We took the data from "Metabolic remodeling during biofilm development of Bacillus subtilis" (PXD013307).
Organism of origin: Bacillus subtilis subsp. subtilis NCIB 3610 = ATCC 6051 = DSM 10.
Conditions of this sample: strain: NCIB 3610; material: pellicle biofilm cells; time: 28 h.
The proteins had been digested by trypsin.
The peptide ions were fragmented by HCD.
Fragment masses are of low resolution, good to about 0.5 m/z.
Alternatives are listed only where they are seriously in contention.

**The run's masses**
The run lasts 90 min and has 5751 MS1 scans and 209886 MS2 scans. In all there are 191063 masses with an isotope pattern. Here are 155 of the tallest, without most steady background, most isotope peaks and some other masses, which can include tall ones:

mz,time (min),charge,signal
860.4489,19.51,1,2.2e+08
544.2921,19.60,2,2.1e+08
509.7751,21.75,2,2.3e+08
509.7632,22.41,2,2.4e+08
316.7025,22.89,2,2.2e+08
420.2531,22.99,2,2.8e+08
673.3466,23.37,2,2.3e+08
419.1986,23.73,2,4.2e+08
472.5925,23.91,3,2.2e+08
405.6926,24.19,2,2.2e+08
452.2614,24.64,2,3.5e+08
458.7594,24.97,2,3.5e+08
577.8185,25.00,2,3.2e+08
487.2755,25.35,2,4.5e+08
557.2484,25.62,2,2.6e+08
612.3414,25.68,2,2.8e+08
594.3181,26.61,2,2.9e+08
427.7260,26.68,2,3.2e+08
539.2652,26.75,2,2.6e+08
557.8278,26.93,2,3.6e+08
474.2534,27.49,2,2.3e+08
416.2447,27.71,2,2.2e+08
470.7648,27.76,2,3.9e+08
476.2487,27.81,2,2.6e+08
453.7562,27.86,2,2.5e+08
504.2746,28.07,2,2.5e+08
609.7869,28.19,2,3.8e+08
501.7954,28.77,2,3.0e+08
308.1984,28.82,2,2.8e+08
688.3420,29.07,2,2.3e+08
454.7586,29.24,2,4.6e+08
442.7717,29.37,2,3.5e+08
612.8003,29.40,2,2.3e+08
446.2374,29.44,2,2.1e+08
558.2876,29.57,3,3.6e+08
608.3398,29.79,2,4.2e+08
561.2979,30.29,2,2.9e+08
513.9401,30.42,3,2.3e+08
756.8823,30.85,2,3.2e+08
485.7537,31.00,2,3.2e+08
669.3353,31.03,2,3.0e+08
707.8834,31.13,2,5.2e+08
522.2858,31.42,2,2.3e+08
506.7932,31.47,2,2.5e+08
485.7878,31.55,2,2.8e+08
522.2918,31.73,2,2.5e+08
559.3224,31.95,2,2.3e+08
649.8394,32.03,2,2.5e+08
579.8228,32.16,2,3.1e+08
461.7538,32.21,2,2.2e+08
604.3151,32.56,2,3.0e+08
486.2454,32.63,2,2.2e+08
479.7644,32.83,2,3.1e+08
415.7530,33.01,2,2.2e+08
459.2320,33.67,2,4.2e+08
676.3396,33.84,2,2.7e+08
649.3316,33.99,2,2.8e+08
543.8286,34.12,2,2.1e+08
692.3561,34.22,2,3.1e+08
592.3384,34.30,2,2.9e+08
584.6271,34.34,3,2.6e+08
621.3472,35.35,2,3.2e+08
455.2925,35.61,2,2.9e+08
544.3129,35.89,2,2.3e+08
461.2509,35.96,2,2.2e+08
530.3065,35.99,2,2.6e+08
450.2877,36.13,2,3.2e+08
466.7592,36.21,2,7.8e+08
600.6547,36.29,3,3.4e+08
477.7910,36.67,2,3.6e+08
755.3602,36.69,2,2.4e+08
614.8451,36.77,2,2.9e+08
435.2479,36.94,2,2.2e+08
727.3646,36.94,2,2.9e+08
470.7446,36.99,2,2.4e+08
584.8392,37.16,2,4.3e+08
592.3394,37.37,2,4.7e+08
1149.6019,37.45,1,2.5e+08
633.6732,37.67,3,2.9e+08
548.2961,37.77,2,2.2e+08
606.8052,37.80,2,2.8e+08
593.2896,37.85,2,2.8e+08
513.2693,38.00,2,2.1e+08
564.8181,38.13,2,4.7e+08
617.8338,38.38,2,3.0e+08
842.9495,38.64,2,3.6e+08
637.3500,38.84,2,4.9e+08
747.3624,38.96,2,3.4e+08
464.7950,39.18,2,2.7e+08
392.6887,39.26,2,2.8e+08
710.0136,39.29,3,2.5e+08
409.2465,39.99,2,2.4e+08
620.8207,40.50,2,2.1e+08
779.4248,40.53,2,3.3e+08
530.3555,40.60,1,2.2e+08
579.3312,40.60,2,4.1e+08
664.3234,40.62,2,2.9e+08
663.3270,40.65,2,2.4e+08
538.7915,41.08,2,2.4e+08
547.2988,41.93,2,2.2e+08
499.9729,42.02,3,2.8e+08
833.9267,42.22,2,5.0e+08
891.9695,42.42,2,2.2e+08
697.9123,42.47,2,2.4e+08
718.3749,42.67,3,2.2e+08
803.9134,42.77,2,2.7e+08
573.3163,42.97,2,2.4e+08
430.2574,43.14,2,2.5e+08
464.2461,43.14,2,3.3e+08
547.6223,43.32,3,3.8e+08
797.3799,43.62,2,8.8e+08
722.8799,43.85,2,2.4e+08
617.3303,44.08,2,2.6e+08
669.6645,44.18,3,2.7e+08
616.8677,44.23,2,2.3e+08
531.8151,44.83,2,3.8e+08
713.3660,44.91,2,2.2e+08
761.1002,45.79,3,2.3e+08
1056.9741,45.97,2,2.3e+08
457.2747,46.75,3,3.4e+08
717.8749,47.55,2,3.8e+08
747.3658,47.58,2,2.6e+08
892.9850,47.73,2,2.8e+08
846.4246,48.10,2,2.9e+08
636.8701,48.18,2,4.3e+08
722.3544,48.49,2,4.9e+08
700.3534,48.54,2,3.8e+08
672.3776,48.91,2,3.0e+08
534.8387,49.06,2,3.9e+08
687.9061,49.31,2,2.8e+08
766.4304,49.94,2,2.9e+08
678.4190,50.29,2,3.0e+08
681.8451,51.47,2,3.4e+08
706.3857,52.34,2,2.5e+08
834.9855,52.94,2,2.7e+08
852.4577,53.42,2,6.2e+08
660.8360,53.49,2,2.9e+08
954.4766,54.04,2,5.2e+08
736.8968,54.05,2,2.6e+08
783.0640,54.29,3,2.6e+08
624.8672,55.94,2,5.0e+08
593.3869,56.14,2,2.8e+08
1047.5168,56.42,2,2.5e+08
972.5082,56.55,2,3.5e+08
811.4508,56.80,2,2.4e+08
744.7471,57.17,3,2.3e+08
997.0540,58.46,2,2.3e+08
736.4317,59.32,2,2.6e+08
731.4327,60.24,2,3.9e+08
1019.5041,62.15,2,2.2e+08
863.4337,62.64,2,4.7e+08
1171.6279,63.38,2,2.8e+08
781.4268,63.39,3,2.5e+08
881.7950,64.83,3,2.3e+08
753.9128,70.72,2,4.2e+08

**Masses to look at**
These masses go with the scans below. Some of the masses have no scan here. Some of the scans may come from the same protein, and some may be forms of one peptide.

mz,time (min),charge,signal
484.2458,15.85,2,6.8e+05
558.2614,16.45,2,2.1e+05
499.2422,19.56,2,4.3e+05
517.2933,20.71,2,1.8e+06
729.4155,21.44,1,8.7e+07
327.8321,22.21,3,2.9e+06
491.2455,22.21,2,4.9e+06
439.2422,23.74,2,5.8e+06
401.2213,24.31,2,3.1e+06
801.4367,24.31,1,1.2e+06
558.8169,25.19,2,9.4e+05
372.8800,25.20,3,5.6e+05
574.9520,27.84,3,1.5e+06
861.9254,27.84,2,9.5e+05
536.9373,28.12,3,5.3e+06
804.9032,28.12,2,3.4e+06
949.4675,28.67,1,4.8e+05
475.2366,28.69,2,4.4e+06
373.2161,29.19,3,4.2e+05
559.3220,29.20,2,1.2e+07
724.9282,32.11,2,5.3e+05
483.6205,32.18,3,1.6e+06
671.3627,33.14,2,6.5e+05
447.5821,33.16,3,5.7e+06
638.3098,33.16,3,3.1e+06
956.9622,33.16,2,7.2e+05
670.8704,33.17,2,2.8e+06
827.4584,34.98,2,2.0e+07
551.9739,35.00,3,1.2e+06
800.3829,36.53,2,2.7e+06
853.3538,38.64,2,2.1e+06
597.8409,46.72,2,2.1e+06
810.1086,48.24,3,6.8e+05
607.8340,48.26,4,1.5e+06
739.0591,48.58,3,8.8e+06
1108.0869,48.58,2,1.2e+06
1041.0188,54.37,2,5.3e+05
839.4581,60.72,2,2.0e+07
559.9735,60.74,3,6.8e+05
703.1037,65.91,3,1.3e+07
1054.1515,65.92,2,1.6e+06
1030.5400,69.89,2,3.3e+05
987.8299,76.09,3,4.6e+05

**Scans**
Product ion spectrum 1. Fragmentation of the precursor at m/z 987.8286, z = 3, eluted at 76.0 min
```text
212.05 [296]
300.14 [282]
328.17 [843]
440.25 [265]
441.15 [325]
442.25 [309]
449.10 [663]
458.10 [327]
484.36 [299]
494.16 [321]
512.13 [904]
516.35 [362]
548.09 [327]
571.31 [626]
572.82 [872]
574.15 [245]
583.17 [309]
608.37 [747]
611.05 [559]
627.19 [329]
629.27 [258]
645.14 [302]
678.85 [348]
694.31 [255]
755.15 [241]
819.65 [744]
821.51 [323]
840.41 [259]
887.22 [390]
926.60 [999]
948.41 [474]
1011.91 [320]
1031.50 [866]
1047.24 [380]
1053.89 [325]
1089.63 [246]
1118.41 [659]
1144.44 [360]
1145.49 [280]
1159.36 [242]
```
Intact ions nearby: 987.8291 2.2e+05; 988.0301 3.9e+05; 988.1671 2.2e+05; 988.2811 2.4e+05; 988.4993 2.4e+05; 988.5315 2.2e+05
Hits:
  QLDEASSAIDNLVTSWLAVEGDVVSQSK | 0.90
What each peak is: 449.10 (y4); 548.09 (y5); 948.41 (y9); 1047.24 (y10); 1118.41 (y11); 1159.36 (y22 2+); 1144.44 (b11); 629.27 (y6-H2O or b12 2+); 1145.49 (b11 isotope)

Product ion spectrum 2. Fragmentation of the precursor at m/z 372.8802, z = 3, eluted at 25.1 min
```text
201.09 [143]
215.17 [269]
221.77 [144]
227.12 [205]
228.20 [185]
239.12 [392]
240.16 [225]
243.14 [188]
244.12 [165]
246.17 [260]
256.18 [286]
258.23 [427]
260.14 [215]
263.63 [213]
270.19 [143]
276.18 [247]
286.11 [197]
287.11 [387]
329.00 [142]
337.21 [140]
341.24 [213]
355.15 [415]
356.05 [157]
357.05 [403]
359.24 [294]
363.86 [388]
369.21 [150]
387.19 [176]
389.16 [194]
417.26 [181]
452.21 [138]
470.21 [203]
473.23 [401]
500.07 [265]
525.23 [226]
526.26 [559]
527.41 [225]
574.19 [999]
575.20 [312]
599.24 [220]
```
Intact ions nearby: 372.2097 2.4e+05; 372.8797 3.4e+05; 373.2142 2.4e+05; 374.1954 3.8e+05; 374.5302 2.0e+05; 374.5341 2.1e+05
Hits:
  VRLTEEIEK | 0.99
What each peak is: 276.18 (y2); 389.16 (y3); 256.18 (b2); 369.21 (b3); 470.21 (b4); 599.24 (b5); 341.24 (a3)

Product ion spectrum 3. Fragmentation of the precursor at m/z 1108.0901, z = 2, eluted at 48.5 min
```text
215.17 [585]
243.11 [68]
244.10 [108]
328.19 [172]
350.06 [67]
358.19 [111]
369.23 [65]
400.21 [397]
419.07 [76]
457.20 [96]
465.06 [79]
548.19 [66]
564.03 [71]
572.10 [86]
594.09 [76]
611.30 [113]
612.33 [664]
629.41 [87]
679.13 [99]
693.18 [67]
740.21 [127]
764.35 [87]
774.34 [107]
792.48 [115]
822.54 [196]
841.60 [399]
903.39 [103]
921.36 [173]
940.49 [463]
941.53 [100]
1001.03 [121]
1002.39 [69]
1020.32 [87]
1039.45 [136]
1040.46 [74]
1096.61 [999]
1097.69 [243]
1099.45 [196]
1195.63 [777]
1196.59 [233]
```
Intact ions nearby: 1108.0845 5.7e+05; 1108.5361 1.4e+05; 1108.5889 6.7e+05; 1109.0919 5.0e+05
Hits:
  TLIEDGYEVVGVVTQPDRPK | 0.99
What each peak is: 244.10 (y2); 400.21 (y3); 612.33 (y5); 841.60 (y7); 940.49 (y8); 1039.45 (y9); 1096.61 (y10); 1195.63 (y11); 822.54 (y15 2+); 1001.03 (y18 2+); 215.17 (b2); 328.19 (b3); 457.20 (b4); 629.41 (b6); 792.48 (b7); 921.36 (b8); 1020.32 (b9); 611.30 (b6-H2O); 774.34 (b7-H2O); 903.39 (b8-H2O); 1002.39 (b9-H2O); 764.35 (a7); 941.53 (y8 isotope); 1040.46 (y9 isotope); 1097.69 (y10 isotope); 1196.59 (y11 isotope)

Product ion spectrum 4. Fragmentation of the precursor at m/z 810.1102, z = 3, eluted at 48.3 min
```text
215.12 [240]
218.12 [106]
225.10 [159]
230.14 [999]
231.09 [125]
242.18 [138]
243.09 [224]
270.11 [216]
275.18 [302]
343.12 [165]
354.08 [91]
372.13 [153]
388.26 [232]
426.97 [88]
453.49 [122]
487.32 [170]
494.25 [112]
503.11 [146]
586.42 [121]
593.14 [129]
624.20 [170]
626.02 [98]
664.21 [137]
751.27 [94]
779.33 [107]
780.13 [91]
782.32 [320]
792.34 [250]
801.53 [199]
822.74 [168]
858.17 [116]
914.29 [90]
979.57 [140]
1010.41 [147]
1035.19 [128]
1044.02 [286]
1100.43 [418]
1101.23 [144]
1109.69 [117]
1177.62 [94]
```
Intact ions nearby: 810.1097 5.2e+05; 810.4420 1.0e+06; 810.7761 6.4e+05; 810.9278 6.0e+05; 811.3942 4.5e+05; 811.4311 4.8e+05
Hits:
  TQLEELASHLETYQQAVVLKK | 0.99
What each peak is: 275.18 (y2); 388.26 (y3); 487.32 (y4); 586.42 (y5); 1177.62 (y10); 779.33 (y13 2+); 858.17 (y15 2+); 1044.02 (y18 2+); 1100.43 (y19 2+); 230.14 (b2); 343.12 (b3); 822.74 (y14 2+ or b14 2+)

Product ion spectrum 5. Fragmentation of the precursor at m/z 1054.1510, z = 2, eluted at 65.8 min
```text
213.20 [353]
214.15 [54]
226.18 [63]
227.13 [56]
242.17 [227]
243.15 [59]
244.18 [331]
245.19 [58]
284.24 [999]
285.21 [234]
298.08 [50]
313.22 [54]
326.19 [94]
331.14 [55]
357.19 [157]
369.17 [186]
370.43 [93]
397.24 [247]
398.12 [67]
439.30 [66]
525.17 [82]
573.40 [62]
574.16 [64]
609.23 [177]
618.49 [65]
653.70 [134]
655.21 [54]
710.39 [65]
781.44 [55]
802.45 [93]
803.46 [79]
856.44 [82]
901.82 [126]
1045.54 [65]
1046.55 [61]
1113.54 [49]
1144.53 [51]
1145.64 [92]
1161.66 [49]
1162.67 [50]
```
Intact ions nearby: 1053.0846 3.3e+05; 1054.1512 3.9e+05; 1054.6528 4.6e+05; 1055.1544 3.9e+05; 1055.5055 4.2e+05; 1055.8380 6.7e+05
Hits:
  VLALKPDLIVTAAFGQILPK | 0.99
What each peak is: 244.18 (y2); 357.19 (y3); 802.45 (y7); 1144.53 (y11); 213.20 (b2); 284.24 (b3); 397.24 (b4); 525.17 (b5); 653.70 (b13 2+); 226.18 (y2-H2O); 1145.64 (b11-H2O); 369.17 (a4); 856.44 (y8-NH3 or y16 2+); 398.12 (b4 isotope)

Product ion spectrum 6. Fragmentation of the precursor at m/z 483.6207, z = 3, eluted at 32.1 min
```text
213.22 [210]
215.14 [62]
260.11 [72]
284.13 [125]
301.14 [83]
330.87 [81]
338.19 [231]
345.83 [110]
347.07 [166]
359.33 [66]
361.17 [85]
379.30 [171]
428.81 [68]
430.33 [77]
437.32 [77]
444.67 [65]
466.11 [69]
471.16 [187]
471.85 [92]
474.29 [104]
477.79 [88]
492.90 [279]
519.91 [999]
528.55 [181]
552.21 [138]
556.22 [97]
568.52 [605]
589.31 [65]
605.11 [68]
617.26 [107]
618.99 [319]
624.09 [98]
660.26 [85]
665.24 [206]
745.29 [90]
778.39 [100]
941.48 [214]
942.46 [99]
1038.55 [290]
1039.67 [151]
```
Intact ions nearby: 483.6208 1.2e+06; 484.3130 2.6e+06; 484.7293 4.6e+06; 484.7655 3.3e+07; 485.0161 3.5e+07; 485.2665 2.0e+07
Hits:
  VLTPPPVKEEALR | 0.99
What each peak is: 359.33 (y3); 617.26 (y5); 745.29 (y6); 941.48 (y8); 1038.55 (y9); 519.91 (y9 2+); 347.07 (y9 3+); 568.52 (y10 2+); 379.30 (y10 3+); 618.99 (y11 2+); 213.22 (b2); 471.16 (y4-NH3 or y8 2+); 477.79 (parent-H2O 3+); 942.46 (y8 isotope); 1039.67 (y9 isotope)

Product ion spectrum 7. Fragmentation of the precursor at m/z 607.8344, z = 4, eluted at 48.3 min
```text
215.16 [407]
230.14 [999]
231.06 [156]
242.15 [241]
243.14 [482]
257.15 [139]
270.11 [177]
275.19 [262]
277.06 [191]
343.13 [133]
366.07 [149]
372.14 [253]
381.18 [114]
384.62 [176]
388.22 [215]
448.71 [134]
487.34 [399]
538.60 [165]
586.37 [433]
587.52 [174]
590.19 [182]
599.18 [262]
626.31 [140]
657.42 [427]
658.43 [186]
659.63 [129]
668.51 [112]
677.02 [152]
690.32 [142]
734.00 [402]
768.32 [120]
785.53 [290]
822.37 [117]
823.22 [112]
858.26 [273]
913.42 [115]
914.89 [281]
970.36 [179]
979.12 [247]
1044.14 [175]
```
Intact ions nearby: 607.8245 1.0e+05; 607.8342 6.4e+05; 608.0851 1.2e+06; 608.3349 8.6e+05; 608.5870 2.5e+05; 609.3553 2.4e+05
Same neutral mass as scan 4, at another charge and at about the same time. Shared peaks include scan 4's b2, b3, y2, y3, y4, y5 and y15 2+.
Hits:
  TQLEELASHLETYQQAVVLKK | 0.99
What each peak is: 275.19 (y2); 388.22 (y3); 487.34 (y4); 586.37 (y5); 657.42 (y6); 785.53 (y7); 858.26 (y15 2+); 914.89 (y16 2+); 979.12 (y17 2+); 734.00 (y19 3+); 230.14 (b2); 343.13 (b3); 626.31 (b11 2+); 677.02 (b12 2+); 257.15 (y2-H2O); 768.32 (b7-NH3); 822.37 (b14 2+ or y14 2+); 587.52 (y5 isotope); 658.43 (y6 isotope)

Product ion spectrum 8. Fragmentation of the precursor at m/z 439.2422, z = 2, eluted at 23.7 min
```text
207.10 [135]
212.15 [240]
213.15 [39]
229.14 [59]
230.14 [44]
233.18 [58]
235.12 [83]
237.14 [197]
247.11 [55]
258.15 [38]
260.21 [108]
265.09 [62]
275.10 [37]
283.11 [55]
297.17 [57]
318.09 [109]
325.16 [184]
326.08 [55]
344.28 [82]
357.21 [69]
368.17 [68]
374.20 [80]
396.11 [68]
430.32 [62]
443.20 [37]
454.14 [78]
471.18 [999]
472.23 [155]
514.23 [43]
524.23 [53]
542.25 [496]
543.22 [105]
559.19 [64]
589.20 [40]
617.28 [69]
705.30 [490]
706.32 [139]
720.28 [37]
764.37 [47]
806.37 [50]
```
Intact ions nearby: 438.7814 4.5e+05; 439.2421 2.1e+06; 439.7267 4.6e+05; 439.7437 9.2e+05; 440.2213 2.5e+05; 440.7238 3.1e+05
Hits:
  ATYAPNIK | 0.99
What each peak is: 260.21 (y2); 374.20 (y3); 471.18 (y4); 542.25 (y5); 705.30 (y6); 806.37 (y7); 357.21 (y3-NH3); 454.14 (y4-NH3); 524.23 (y5-H2O); 318.09 (b3-H2O); 430.32 (parent-H2O 2+); 472.23 (y4 isotope); 543.22 (y5 isotope); 706.32 (y6 isotope)

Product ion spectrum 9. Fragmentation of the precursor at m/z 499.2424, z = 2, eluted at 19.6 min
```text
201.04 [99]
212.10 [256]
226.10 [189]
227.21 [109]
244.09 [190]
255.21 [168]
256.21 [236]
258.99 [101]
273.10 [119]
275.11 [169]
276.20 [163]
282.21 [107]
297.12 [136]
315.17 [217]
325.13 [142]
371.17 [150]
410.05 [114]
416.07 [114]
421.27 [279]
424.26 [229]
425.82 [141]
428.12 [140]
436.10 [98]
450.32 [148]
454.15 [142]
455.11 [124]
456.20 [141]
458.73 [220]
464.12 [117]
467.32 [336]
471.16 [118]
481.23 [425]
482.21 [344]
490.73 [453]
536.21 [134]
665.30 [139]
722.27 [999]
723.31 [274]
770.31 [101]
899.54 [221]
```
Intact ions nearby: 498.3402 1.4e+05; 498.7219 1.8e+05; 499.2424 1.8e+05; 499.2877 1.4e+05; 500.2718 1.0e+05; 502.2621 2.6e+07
Hits:
  M(+15.99)KGEDFVR | 0.99
What each peak is: 421.27 (y3); 536.21 (y4); 665.30 (y5); 722.27 (y6); 425.82 (y7 2+); 256.21 (y2-H2O); 258.99 (b2-NH3); 315.17 (b3-H2O); 490.73 (parent-H2O 2+); 723.31 (y6 isotope)

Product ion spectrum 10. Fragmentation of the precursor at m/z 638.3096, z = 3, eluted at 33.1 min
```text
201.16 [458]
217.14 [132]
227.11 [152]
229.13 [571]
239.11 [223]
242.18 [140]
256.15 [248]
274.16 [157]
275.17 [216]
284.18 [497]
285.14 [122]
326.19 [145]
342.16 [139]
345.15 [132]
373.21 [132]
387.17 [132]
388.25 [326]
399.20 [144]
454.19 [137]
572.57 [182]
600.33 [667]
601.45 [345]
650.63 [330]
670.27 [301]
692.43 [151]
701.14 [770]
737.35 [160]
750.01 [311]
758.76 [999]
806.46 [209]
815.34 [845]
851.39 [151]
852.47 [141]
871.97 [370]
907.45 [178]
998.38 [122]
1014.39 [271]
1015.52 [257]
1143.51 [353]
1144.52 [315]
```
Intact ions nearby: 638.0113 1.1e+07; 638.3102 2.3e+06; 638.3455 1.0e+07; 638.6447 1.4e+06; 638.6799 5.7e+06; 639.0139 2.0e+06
Hits:
  VEVDIEETDNVGTLHDK | 0.90
What each peak is: 399.20 (y3); 670.27 (y6); 998.38 (y9); 907.45 (y16 2+); 229.13 (b2); 572.57 (b10 2+); 650.63 (b12 2+); 701.14 (b13 2+); 692.43 (b13-H2O 2+); 201.16 (a2)

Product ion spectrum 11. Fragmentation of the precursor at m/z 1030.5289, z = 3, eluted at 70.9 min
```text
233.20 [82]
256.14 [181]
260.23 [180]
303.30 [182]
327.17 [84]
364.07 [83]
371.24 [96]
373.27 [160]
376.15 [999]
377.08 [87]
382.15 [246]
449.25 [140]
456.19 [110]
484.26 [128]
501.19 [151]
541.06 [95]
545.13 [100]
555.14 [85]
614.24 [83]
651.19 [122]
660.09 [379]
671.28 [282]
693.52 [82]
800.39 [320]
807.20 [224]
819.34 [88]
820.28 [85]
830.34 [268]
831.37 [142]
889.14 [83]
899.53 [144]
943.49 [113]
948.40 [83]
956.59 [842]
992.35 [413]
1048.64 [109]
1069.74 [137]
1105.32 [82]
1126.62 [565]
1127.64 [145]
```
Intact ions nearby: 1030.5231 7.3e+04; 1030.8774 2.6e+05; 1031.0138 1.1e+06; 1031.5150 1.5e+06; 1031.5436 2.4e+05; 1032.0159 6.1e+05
Hits:
  KQLDEASSAIDNLVTSWLAVEGDVVSQSK | 0.60
  something else | 0.40
What each peak is: 449.25 (y4); 819.34 (y8); 948.40 (y9); 614.24 (b5); 693.52 (b13 2+)

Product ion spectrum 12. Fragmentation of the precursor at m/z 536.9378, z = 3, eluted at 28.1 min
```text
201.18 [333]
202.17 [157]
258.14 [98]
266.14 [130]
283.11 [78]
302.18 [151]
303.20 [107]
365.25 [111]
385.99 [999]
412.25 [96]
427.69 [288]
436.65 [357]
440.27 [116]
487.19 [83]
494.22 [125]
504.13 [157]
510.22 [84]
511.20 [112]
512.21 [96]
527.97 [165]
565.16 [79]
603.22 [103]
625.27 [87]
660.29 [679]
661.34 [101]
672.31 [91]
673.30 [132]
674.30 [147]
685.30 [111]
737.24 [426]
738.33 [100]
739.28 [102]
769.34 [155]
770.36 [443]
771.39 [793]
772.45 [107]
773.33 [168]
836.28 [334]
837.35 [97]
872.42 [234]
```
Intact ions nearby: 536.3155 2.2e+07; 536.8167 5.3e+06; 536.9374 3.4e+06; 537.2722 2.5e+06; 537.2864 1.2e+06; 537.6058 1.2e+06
Hits:
  GAHVEAGDVLGVNNEK | 0.99
What each peak is: 504.13 (y4); 603.22 (y5); 302.18 (y5 2+); 660.29 (y6); 773.33 (y7); 872.42 (y8); 436.65 (y8 2+); 672.31 (y13 2+); 266.14 (b3); 365.25 (b4); 565.16 (b6); 283.11 (b6 2+); 737.24 (b8); 836.28 (b9); 487.19 (y4-NH3); 427.69 (y8-H2O 2+); 494.22 (b5 or y9 2+); 661.34 (y6 isotope); 738.33 (b8 isotope); 837.35 (b9 isotope)

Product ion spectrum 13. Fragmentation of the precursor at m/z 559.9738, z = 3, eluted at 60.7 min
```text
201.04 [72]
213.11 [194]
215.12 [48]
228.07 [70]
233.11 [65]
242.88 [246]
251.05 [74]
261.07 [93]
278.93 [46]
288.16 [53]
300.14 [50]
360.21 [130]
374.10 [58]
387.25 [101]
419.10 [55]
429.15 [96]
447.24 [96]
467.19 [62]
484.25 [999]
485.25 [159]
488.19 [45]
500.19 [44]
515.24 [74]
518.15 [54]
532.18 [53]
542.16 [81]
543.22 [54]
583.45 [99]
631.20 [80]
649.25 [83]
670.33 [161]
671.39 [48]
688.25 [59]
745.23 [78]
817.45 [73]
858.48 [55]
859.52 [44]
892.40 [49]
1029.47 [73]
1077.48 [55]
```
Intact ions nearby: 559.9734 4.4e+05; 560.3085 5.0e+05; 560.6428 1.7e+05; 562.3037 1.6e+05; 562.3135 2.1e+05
Hits:
  IVFMGTPDFSVPVLR | 0.99
What each peak is: 288.16 (y2); 387.25 (y3); 484.25 (y4); 242.88 (y4 2+); 583.45 (y5); 670.33 (y6); 817.45 (y7); 1029.47 (y9); 515.24 (y9 2+); 213.11 (b2); 360.21 (b3); 649.25 (b6); 631.20 (b6-H2O); 1077.48 (b10-H2O); 485.25 (y4 isotope); 671.39 (y6 isotope)

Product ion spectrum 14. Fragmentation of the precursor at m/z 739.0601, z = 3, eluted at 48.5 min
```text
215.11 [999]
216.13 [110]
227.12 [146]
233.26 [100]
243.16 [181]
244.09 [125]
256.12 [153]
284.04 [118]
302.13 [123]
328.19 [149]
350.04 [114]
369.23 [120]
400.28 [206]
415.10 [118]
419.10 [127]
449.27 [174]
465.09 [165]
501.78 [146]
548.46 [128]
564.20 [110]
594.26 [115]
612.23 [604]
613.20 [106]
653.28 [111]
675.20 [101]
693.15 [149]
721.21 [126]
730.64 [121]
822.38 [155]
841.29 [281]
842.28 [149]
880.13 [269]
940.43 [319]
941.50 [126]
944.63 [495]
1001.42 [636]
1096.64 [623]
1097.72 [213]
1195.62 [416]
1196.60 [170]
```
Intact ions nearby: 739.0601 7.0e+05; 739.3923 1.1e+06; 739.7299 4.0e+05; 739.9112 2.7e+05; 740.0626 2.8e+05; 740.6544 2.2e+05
Same neutral mass as scan 3, at another charge and at about the same time. Shared peaks include scan 3's y3, y5, y7, y8, y10, y11, y15 2+ and y18 2+.
Hits:
  TLIEDGYEVVGVVTQPDRPK | 0.99
What each peak is: 400.28 (y3); 612.23 (y5); 841.29 (y7); 940.43 (y8); 1096.64 (y10); 1195.62 (y11); 822.38 (y15 2+); 880.13 (y16 2+); 944.63 (y17 2+); 1001.42 (y18 2+); 215.11 (b2); 328.19 (b3); 227.12 (y2-NH3); 594.26 (y5-H2O); 613.20 (y5 isotope); 842.28 (y7 isotope); 941.50 (y8 isotope); 1097.72 (y10 isotope); 1196.60 (y11 isotope)

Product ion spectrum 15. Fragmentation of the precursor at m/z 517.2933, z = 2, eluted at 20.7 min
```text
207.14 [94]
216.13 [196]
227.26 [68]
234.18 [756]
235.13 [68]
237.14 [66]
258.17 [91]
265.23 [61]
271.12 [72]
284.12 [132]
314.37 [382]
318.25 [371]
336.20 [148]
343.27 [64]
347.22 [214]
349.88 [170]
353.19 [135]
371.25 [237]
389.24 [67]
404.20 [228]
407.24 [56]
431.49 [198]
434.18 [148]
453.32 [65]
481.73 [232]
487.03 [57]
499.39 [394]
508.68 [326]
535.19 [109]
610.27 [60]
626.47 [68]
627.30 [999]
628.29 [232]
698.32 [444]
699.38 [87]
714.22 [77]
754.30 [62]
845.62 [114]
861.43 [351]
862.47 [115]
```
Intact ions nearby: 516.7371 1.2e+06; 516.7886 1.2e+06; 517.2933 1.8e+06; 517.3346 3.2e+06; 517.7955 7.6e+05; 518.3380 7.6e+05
Against scan 8, this peptide measures about 156.10 Da heavier. Shifted by that mass: that scan's y4 to 627.30 (y5 here), y5 to 698.32 (y6 here), y6 to 861.43 (y7 here).
Hits:
  ATYAPNIKR | 0.99
What each peak is: 627.30 (y5); 314.37 (y5 2+); 698.32 (y6); 349.88 (y6 2+); 861.43 (y7); 431.49 (y7 2+); 481.73 (y8 2+); 336.20 (b3); 407.24 (b4); 610.27 (y5-NH3); 318.25 (b3-H2O); 389.24 (b4-H2O); 714.22 (b7-NH3); 508.68 (parent-H2O 2+); 628.29 (y5 isotope); 699.38 (y6 isotope); 862.47 (y7 isotope)

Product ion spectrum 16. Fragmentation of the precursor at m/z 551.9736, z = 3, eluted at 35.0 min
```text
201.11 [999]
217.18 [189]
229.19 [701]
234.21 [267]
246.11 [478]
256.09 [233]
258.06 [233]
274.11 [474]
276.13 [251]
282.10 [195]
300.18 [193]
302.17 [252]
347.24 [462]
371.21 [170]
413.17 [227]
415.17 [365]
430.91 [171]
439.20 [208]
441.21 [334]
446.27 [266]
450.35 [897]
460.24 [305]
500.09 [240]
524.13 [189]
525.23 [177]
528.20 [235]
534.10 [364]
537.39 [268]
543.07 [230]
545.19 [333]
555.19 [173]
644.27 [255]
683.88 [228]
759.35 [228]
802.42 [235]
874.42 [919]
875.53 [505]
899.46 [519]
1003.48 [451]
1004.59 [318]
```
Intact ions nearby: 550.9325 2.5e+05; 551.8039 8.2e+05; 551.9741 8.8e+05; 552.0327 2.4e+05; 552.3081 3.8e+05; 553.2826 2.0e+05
Hits:
  IAAPTTAEPGTVVAVEK | 0.99
What each peak is: 276.13 (y2); 446.27 (y4); 545.19 (y5); 644.27 (y6); 802.42 (y8); 899.46 (y9); 450.35 (y9 2+); 256.09 (b3); 258.06 (y2-H2O); 528.20 (y5-NH3); 555.19 (b6 or b12 2+)

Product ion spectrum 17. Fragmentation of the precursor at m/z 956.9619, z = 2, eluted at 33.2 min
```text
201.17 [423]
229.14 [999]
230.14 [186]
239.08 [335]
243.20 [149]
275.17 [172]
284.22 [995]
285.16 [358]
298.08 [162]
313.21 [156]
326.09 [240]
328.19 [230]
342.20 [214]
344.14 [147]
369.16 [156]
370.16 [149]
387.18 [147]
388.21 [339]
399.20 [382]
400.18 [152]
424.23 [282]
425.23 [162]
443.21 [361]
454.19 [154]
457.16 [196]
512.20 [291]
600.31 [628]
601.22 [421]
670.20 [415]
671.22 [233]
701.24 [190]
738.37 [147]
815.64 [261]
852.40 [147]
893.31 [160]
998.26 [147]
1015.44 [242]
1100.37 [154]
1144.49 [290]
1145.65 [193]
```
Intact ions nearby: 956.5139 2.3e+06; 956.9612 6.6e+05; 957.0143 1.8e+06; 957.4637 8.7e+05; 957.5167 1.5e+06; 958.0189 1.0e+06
The same neutral mass as scan 10, at another charge and at about the same time. Shared peaks include that scan's b2, y3 and y6.
Hits:
  VEVDIEETDNVGTLHDK | 0.99
What each peak is: 399.20 (y3); 512.20 (y4); 670.20 (y6); 229.14 (b2); 328.19 (b3); 443.21 (b4); 1144.49 (b10); 201.17 (a2); 671.22 (y6 isotope); 1145.65 (b10 isotope)

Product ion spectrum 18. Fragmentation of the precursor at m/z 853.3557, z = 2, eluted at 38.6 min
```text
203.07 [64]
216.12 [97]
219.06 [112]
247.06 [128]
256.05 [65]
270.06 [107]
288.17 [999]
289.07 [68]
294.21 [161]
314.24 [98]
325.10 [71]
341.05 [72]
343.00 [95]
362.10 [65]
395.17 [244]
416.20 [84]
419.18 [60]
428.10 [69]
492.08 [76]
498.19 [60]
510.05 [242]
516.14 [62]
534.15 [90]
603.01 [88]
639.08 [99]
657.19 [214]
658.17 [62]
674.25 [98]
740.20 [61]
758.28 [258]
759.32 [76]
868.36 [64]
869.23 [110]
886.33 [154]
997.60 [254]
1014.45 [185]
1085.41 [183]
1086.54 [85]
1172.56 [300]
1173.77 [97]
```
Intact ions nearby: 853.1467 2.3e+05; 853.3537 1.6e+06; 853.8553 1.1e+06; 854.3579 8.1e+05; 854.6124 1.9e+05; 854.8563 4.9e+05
Hits:
  DGDMDSAQQTFDTFK | 0.99
What each peak is: 294.21 (y2); 395.17 (y3); 510.05 (y4); 657.19 (y5); 758.28 (y6); 886.33 (y7); 1014.45 (y8); 1085.41 (y9); 1172.56 (y10); 288.17 (b3); 419.18 (b4); 534.15 (b5); 492.08 (y4-H2O); 740.20 (y6-H2O); 868.36 (y7-H2O); 270.06 (b3-H2O); 516.14 (b5-H2O); 603.01 (b6-H2O); 674.25 (b7-H2O); 658.17 (y5 isotope); 759.32 (y6 isotope); 1086.54 (y9 isotope)

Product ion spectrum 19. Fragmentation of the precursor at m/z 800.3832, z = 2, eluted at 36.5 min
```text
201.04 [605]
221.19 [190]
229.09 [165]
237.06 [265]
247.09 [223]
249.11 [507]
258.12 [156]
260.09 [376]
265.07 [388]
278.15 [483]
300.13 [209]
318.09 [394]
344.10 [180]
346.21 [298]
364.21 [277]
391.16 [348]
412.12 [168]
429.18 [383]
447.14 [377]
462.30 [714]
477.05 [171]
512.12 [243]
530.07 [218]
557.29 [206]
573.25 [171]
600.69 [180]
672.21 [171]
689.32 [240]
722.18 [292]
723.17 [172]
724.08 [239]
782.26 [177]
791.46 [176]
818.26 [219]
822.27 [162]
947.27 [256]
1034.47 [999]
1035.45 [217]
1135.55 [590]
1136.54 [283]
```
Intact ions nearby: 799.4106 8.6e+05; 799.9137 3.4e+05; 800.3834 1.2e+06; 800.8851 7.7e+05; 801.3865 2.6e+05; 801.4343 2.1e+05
Hits:
  EAYTTSEENLALMK | 0.99
What each peak is: 278.15 (y2); 391.16 (y3); 462.30 (y4); 689.32 (y6); 818.26 (y7); 1034.47 (y9); 1135.55 (y10); 201.04 (b2); 364.21 (b3); 782.26 (b7); 260.09 (y2-H2O); 557.29 (y5-H2O); 346.21 (b3-H2O); 447.14 (b4-H2O); 791.46 (parent-H2O 2+); 1035.45 (y9 isotope); 1136.54 (y10 isotope)

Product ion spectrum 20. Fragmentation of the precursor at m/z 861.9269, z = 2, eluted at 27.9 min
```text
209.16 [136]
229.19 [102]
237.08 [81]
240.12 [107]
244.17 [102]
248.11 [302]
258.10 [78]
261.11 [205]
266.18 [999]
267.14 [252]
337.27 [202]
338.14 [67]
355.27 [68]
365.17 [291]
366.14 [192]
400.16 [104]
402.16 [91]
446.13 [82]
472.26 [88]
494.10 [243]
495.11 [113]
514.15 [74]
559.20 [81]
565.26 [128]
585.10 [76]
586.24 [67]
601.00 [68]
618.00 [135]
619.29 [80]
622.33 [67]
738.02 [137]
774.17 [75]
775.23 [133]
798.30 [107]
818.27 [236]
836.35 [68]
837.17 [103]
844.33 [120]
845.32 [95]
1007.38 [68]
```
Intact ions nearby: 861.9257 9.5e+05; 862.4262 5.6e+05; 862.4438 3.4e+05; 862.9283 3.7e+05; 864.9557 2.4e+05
Against scan 12, the neutral mass is about 114.05 Da heavier. Shared peaks include scan 12's b3, b4, b6 and b9. Moved by the same mass: scan 12's y6 to 774.17 (y7 here).
Hits:
  GAHVEAGDVLGVNNEKN | 0.99
What each peak is: 261.11 (y2); 774.17 (y7); 266.18 (b3); 365.17 (b4); 494.10 (b5); 565.26 (b6); 622.33 (b7); 836.35 (b9); 244.17 (y2-NH3); 248.11 (b3-H2O); 818.27 (b9-H2O); 337.27 (a4)

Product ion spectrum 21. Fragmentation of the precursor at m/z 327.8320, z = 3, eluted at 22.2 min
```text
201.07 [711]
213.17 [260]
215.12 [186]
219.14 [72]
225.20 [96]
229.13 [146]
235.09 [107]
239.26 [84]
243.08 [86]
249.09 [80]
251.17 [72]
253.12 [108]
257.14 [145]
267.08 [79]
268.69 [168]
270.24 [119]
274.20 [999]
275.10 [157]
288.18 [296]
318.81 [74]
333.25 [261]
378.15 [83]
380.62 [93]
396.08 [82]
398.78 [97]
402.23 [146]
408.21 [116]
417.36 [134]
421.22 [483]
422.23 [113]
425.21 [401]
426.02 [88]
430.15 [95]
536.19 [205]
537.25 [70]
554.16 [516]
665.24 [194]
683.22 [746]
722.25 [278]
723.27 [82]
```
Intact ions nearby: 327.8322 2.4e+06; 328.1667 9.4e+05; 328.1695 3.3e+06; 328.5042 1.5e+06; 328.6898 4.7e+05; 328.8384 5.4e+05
Against scan 9, this peptide measures about 16.00 Da lighter. The peaks in common include that scan's y3, y4, y5 and y6.
Hits:
  MKGEDFVR | 0.99
What each peak is: 274.20 (y2); 421.22 (y3); 536.19 (y4); 268.69 (y4 2+); 665.24 (y5); 333.25 (y5 2+); 722.25 (y6); 243.08 (b2-NH3); 422.23 (y3 isotope); 537.25 (y4 isotope); 723.27 (y6 isotope)

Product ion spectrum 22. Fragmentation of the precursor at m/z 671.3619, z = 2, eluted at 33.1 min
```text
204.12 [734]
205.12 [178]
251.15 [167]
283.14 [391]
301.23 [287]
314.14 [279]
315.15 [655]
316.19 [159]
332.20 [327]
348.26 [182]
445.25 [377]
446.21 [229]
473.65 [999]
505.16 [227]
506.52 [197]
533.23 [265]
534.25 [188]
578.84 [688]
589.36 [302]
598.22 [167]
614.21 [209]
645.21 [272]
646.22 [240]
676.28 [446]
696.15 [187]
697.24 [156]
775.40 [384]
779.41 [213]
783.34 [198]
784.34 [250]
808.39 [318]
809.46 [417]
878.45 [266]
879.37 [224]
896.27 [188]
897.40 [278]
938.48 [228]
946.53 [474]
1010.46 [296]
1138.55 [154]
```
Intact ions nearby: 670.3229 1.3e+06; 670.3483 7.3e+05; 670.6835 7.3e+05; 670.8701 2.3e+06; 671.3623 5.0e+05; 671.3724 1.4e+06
Hits: unidentified

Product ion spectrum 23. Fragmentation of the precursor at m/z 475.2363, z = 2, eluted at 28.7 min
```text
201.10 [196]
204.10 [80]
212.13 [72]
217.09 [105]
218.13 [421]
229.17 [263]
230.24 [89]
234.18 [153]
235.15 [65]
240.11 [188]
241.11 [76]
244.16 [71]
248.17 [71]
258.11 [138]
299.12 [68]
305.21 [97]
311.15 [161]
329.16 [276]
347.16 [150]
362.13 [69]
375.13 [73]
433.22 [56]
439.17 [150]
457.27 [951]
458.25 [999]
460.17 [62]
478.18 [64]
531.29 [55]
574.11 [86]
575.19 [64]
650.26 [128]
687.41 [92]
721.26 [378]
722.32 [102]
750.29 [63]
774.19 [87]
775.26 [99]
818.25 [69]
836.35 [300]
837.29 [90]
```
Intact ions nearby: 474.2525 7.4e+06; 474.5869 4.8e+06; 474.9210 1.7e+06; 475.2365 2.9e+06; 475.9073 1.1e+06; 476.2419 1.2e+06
Hits:
  LDAGDMISK | 0.99
What each peak is: 234.18 (y2); 347.16 (y3); 478.18 (y4); 240.11 (y4 2+); 650.26 (y6); 721.26 (y7); 836.35 (y8); 229.17 (b2); 217.09 (y2-NH3); 460.17 (y4-H2O); 818.25 (y8-H2O); 201.10 (a2); 329.16 (y3-H2O or a4); 722.32 (y7 isotope); 837.29 (y8 isotope)

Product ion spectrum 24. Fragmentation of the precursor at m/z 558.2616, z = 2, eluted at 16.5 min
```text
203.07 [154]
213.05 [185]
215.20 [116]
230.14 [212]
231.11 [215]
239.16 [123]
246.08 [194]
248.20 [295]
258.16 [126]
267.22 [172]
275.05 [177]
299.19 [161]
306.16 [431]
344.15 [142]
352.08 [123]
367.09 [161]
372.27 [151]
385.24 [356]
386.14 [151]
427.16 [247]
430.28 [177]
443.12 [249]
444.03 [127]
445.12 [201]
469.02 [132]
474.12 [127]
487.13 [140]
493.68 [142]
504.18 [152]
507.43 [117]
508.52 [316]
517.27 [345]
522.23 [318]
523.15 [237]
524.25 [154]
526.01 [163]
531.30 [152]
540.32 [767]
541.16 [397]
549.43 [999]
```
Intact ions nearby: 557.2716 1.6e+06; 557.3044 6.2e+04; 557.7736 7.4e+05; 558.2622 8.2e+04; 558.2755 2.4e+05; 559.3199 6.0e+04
Hits: no confident match

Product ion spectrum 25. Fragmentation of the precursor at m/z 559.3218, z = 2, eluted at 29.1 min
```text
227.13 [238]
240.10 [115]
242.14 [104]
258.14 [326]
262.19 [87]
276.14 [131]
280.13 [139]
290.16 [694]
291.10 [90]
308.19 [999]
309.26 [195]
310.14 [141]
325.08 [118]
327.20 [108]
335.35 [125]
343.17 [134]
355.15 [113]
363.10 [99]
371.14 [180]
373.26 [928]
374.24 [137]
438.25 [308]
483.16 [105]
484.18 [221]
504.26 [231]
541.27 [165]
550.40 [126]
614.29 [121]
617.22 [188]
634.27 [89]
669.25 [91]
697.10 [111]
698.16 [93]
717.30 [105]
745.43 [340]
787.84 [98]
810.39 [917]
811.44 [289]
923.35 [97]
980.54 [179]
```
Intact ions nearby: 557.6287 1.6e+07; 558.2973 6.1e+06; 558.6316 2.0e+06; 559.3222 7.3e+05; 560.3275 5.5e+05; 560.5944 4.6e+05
Hits:
  HGIPVLQPEK | 0.99
What each peak is: 276.14 (y2); 373.26 (y3); 614.29 (y5); 810.39 (y7); 980.54 (y9); 308.19 (b3); 504.26 (b5); 617.22 (b6); 745.43 (b7); 258.14 (y2-H2O); 355.15 (y3-H2O); 484.18 (y4-NH3); 290.16 (b3-H2O); 280.13 (a3); 550.40 (parent-H2O 2+); 374.24 (y3 isotope); 811.44 (y7 isotope)

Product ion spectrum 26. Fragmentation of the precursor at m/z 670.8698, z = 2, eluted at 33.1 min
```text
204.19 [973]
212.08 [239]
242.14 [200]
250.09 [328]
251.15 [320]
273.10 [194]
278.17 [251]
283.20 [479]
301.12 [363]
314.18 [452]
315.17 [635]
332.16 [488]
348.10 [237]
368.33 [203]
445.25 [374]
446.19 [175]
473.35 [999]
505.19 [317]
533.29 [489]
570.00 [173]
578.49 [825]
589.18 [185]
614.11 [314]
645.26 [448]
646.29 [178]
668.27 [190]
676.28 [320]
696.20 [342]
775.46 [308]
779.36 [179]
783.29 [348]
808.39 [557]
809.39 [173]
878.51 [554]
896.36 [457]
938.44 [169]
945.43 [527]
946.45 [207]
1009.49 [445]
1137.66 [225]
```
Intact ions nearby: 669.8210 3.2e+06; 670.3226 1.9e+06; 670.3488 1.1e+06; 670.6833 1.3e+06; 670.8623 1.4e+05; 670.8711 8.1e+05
Hits:
  GGAPIHYSILQGK | 0.99
What each peak is: 204.19 (y2); 332.16 (y3); 445.25 (y4); 645.26 (y6); 808.39 (y7); 945.43 (y8); 473.35 (y8 2+); 578.49 (y10 2+); 614.11 (y11 2+); 283.20 (b4); 533.29 (b6); 696.20 (b7); 783.29 (b8); 896.36 (b9); 1009.49 (b10); 668.27 (a7); 314.18 (y3-H2O or y6-H2O 2+); 505.19 (b10 2+ or a6); 1137.66 (b11 or y10-H2O); 646.29 (y6 isotope); 809.39 (y7 isotope); 946.45 (y8 isotope)

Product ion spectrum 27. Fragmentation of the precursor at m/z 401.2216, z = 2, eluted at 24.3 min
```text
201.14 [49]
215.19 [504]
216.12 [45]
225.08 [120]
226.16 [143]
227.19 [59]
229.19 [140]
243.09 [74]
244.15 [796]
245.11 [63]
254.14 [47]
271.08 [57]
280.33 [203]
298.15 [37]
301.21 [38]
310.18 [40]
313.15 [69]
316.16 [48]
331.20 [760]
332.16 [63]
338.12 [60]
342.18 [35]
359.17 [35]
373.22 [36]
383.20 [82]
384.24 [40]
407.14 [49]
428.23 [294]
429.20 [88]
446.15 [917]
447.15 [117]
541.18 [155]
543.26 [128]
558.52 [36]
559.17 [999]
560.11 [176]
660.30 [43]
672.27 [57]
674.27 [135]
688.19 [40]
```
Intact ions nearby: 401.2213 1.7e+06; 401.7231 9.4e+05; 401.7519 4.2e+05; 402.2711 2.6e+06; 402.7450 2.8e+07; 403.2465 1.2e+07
Hits:
  ELLDSPK | 0.99
What each peak is: 244.15 (y2); 331.20 (y3); 446.15 (y4); 559.17 (y5); 280.33 (y5 2+); 672.27 (y6); 243.09 (b2); 226.16 (y2-H2O); 313.15 (y3-H2O); 428.23 (y4-H2O); 225.08 (b2-H2O); 338.12 (b3-H2O); 215.19 (a2); 541.18 (y5-H2O or b5-NH3); 429.20 (y4-H2O isotope); 447.15 (y4 isotope); 560.11 (y5 isotope)

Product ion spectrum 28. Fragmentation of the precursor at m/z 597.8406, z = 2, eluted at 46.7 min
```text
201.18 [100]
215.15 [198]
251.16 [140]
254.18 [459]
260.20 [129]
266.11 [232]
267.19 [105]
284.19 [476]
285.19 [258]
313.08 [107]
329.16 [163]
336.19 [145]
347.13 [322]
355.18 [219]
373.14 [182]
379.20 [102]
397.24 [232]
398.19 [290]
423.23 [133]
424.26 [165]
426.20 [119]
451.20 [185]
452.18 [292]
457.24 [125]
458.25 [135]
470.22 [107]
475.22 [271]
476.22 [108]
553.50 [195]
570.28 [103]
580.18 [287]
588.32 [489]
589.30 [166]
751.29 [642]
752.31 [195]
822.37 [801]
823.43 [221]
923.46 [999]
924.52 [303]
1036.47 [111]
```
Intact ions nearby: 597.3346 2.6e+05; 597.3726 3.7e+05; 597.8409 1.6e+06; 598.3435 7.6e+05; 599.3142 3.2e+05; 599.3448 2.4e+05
Hits:
  ASLTAYIQSLK | 0.99
What each peak is: 260.20 (y2); 347.13 (y3); 475.22 (y4); 588.32 (y5); 751.29 (y6); 822.37 (y7); 923.46 (y8); 1036.47 (y9); 373.14 (b4); 329.16 (y3-H2O); 457.24 (y4-H2O); 458.25 (y4-NH3); 570.28 (y5-H2O); 254.18 (b3-H2O); 355.18 (b4-H2O); 426.20 (b5-H2O); 476.22 (y4 isotope); 589.30 (y5 isotope); 752.31 (y6 isotope); 823.43 (y7 isotope); 924.52 (y8 isotope)

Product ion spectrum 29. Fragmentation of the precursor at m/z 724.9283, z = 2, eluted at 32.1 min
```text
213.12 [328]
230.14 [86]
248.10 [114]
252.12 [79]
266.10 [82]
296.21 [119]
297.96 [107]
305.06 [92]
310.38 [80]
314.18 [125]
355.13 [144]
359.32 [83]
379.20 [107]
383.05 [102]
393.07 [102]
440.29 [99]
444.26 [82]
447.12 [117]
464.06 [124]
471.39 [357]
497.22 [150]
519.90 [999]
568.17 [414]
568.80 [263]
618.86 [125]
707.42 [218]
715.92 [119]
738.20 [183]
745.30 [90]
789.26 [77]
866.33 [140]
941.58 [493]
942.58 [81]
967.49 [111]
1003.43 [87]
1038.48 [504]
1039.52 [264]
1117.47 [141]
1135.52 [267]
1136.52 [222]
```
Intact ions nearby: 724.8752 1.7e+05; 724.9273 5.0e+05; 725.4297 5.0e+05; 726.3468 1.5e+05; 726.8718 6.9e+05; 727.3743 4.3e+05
The same neutral mass as scan 6, at another charge and at about the same time. Shared peaks include that scan's b2, y3, y6, y8, y9, y9 2+, y10 2+ and y11 2+.
Hits:
  VLTPPPVKEEALR | 0.99
What each peak is: 359.32 (y3); 745.30 (y6); 941.58 (y8); 471.39 (y8 2+); 1038.48 (y9); 519.90 (y9 2+); 1135.52 (y10); 568.17 (y10 2+); 618.86 (y11 2+); 213.12 (b2); 314.18 (b3); 296.21 (b3-H2O); 393.07 (b4-H2O); 715.92 (parent-H2O 2+); 942.58 (y8 isotope); 1039.52 (y9 isotope); 1136.52 (y10 isotope)

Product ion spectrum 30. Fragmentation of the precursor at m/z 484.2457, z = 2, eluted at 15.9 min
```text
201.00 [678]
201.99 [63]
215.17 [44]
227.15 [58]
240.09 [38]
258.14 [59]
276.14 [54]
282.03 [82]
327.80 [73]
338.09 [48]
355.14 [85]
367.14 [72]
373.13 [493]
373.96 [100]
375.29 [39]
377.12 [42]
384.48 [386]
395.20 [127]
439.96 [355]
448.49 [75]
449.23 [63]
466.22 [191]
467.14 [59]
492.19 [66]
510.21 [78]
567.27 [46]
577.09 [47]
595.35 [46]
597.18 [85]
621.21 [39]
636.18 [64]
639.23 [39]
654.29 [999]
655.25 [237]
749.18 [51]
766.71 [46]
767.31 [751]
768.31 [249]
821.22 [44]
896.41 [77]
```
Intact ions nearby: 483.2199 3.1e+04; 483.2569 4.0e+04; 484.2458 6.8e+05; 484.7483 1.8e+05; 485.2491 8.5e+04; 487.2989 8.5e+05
Hits:
  AEIGSHPEK | 0.99
What each peak is: 276.14 (y2); 373.13 (y3); 510.21 (y4); 597.18 (y5); 654.29 (y6); 767.31 (y7); 384.48 (y7 2+); 896.41 (y8); 201.00 (b2); 595.35 (b6); 821.22 (b8); 258.14 (y2-H2O); 355.14 (y3-H2O); 492.19 (y4-H2O); 636.18 (y6-H2O); 567.27 (a6); 373.96 (y3 isotope); 655.25 (y6 isotope); 768.31 (y7 isotope)

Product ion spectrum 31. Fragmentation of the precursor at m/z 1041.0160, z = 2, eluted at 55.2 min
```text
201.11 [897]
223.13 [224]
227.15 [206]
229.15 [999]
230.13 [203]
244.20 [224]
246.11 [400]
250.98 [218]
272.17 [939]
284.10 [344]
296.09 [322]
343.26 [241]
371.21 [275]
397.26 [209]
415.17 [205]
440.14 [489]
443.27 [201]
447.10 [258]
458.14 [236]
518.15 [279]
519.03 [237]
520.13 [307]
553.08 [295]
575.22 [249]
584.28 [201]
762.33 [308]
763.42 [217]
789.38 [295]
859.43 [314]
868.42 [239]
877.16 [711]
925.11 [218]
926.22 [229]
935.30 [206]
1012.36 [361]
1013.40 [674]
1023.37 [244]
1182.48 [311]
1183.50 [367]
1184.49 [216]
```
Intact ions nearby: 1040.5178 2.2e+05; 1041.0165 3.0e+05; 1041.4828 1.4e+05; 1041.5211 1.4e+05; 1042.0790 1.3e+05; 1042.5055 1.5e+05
Hits: not identified

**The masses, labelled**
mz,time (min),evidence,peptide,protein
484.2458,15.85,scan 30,AEIGSHPEK,efeU
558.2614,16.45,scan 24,unknown,-
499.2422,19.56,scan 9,M(+15.99)KGEDFVR,fmt
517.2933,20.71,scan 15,ATYAPNIKR,fmt
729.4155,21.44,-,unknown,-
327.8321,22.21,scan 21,MKGEDFVR,fmt
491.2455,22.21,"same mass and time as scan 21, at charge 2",MKGEDFVR,fmt
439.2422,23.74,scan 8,ATYAPNIK,fmt
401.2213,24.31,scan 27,ELLDSPK,fmt
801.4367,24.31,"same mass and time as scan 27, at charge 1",ELLDSPK,fmt
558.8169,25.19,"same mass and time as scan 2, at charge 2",VRLTEEIEK,fmt
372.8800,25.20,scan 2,VRLTEEIEK,fmt
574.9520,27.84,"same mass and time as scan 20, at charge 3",GAHVEAGDVLGVNNEKN,fmt
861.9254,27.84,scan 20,GAHVEAGDVLGVNNEKN,fmt
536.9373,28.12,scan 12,GAHVEAGDVLGVNNEK,fmt
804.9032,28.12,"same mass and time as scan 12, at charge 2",GAHVEAGDVLGVNNEK,fmt
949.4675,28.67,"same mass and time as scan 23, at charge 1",LDAGDMISK,fmt
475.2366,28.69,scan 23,LDAGDMISK,fmt
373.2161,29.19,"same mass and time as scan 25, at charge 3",HGIPVLQPEK,fmt
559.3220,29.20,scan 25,HGIPVLQPEK,fmt
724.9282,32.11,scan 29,VLTPPPVKEEALR,fmt
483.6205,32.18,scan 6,VLTPPPVKEEALR,fmt
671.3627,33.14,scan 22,unknown,-
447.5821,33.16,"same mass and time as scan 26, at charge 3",GGAPIHYSILQGK,fmt
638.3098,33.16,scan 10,VEVDIEETDNVGTLHDK,fmt
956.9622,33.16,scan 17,VEVDIEETDNVGTLHDK,fmt
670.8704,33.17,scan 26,GGAPIHYSILQGK,fmt
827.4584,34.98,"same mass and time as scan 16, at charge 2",IAAPTTAEPGTVVAVEK,fmt
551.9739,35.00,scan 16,IAAPTTAEPGTVVAVEK,fmt
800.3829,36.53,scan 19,EAYTTSEENLALMK,efeU
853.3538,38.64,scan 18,DGDMDSAQQTFDTFK,efeU
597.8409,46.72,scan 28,ASLTAYIQSLK,efeU
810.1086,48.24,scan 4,TQLEELASHLETYQQAVVLKK,efeU
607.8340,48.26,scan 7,TQLEELASHLETYQQAVVLKK,efeU
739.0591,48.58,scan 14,TLIEDGYEVVGVVTQPDRPK,fmt
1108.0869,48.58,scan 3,TLIEDGYEVVGVVTQPDRPK,fmt
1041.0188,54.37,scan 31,unknown,-
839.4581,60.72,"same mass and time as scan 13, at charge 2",IVFMGTPDFSVPVLR,fmt
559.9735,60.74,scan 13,IVFMGTPDFSVPVLR,fmt
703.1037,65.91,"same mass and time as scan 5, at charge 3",VLALKPDLIVTAAFGQILPK,fmt
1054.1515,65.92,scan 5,VLALKPDLIVTAAFGQILPK,fmt
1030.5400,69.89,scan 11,KQLDEASSAIDNLVTSWLAVEGDVVSQSK (uncertain),"efeU, if the peptide is right"
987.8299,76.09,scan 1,QLDEASSAIDNLVTSWLAVEGDVVSQSK,efeU

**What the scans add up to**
- Scans 1, 4, 7, 18, 19, 28 and 30: 6 peptides of Iron permease EfeU (efeU, P39595). These scans cover residues 43-57, 99-119, 127-137 and 147-197 of its 481 residues. Scan 11 may belong here too.
- Scans 2, 3, 5, 6, 8, 9, 10, 12, 13, 14, 15, 16, 17, 20, 21, 23, 25, 26, 27 and 29: 16 peptides of Methionyl-tRNA formyltransferase (fmt, P94463). These scans cover residues 4-38, 43-101, 117-129, 143-168, 199-207, 251-267 and 293-317 of its 317 residues.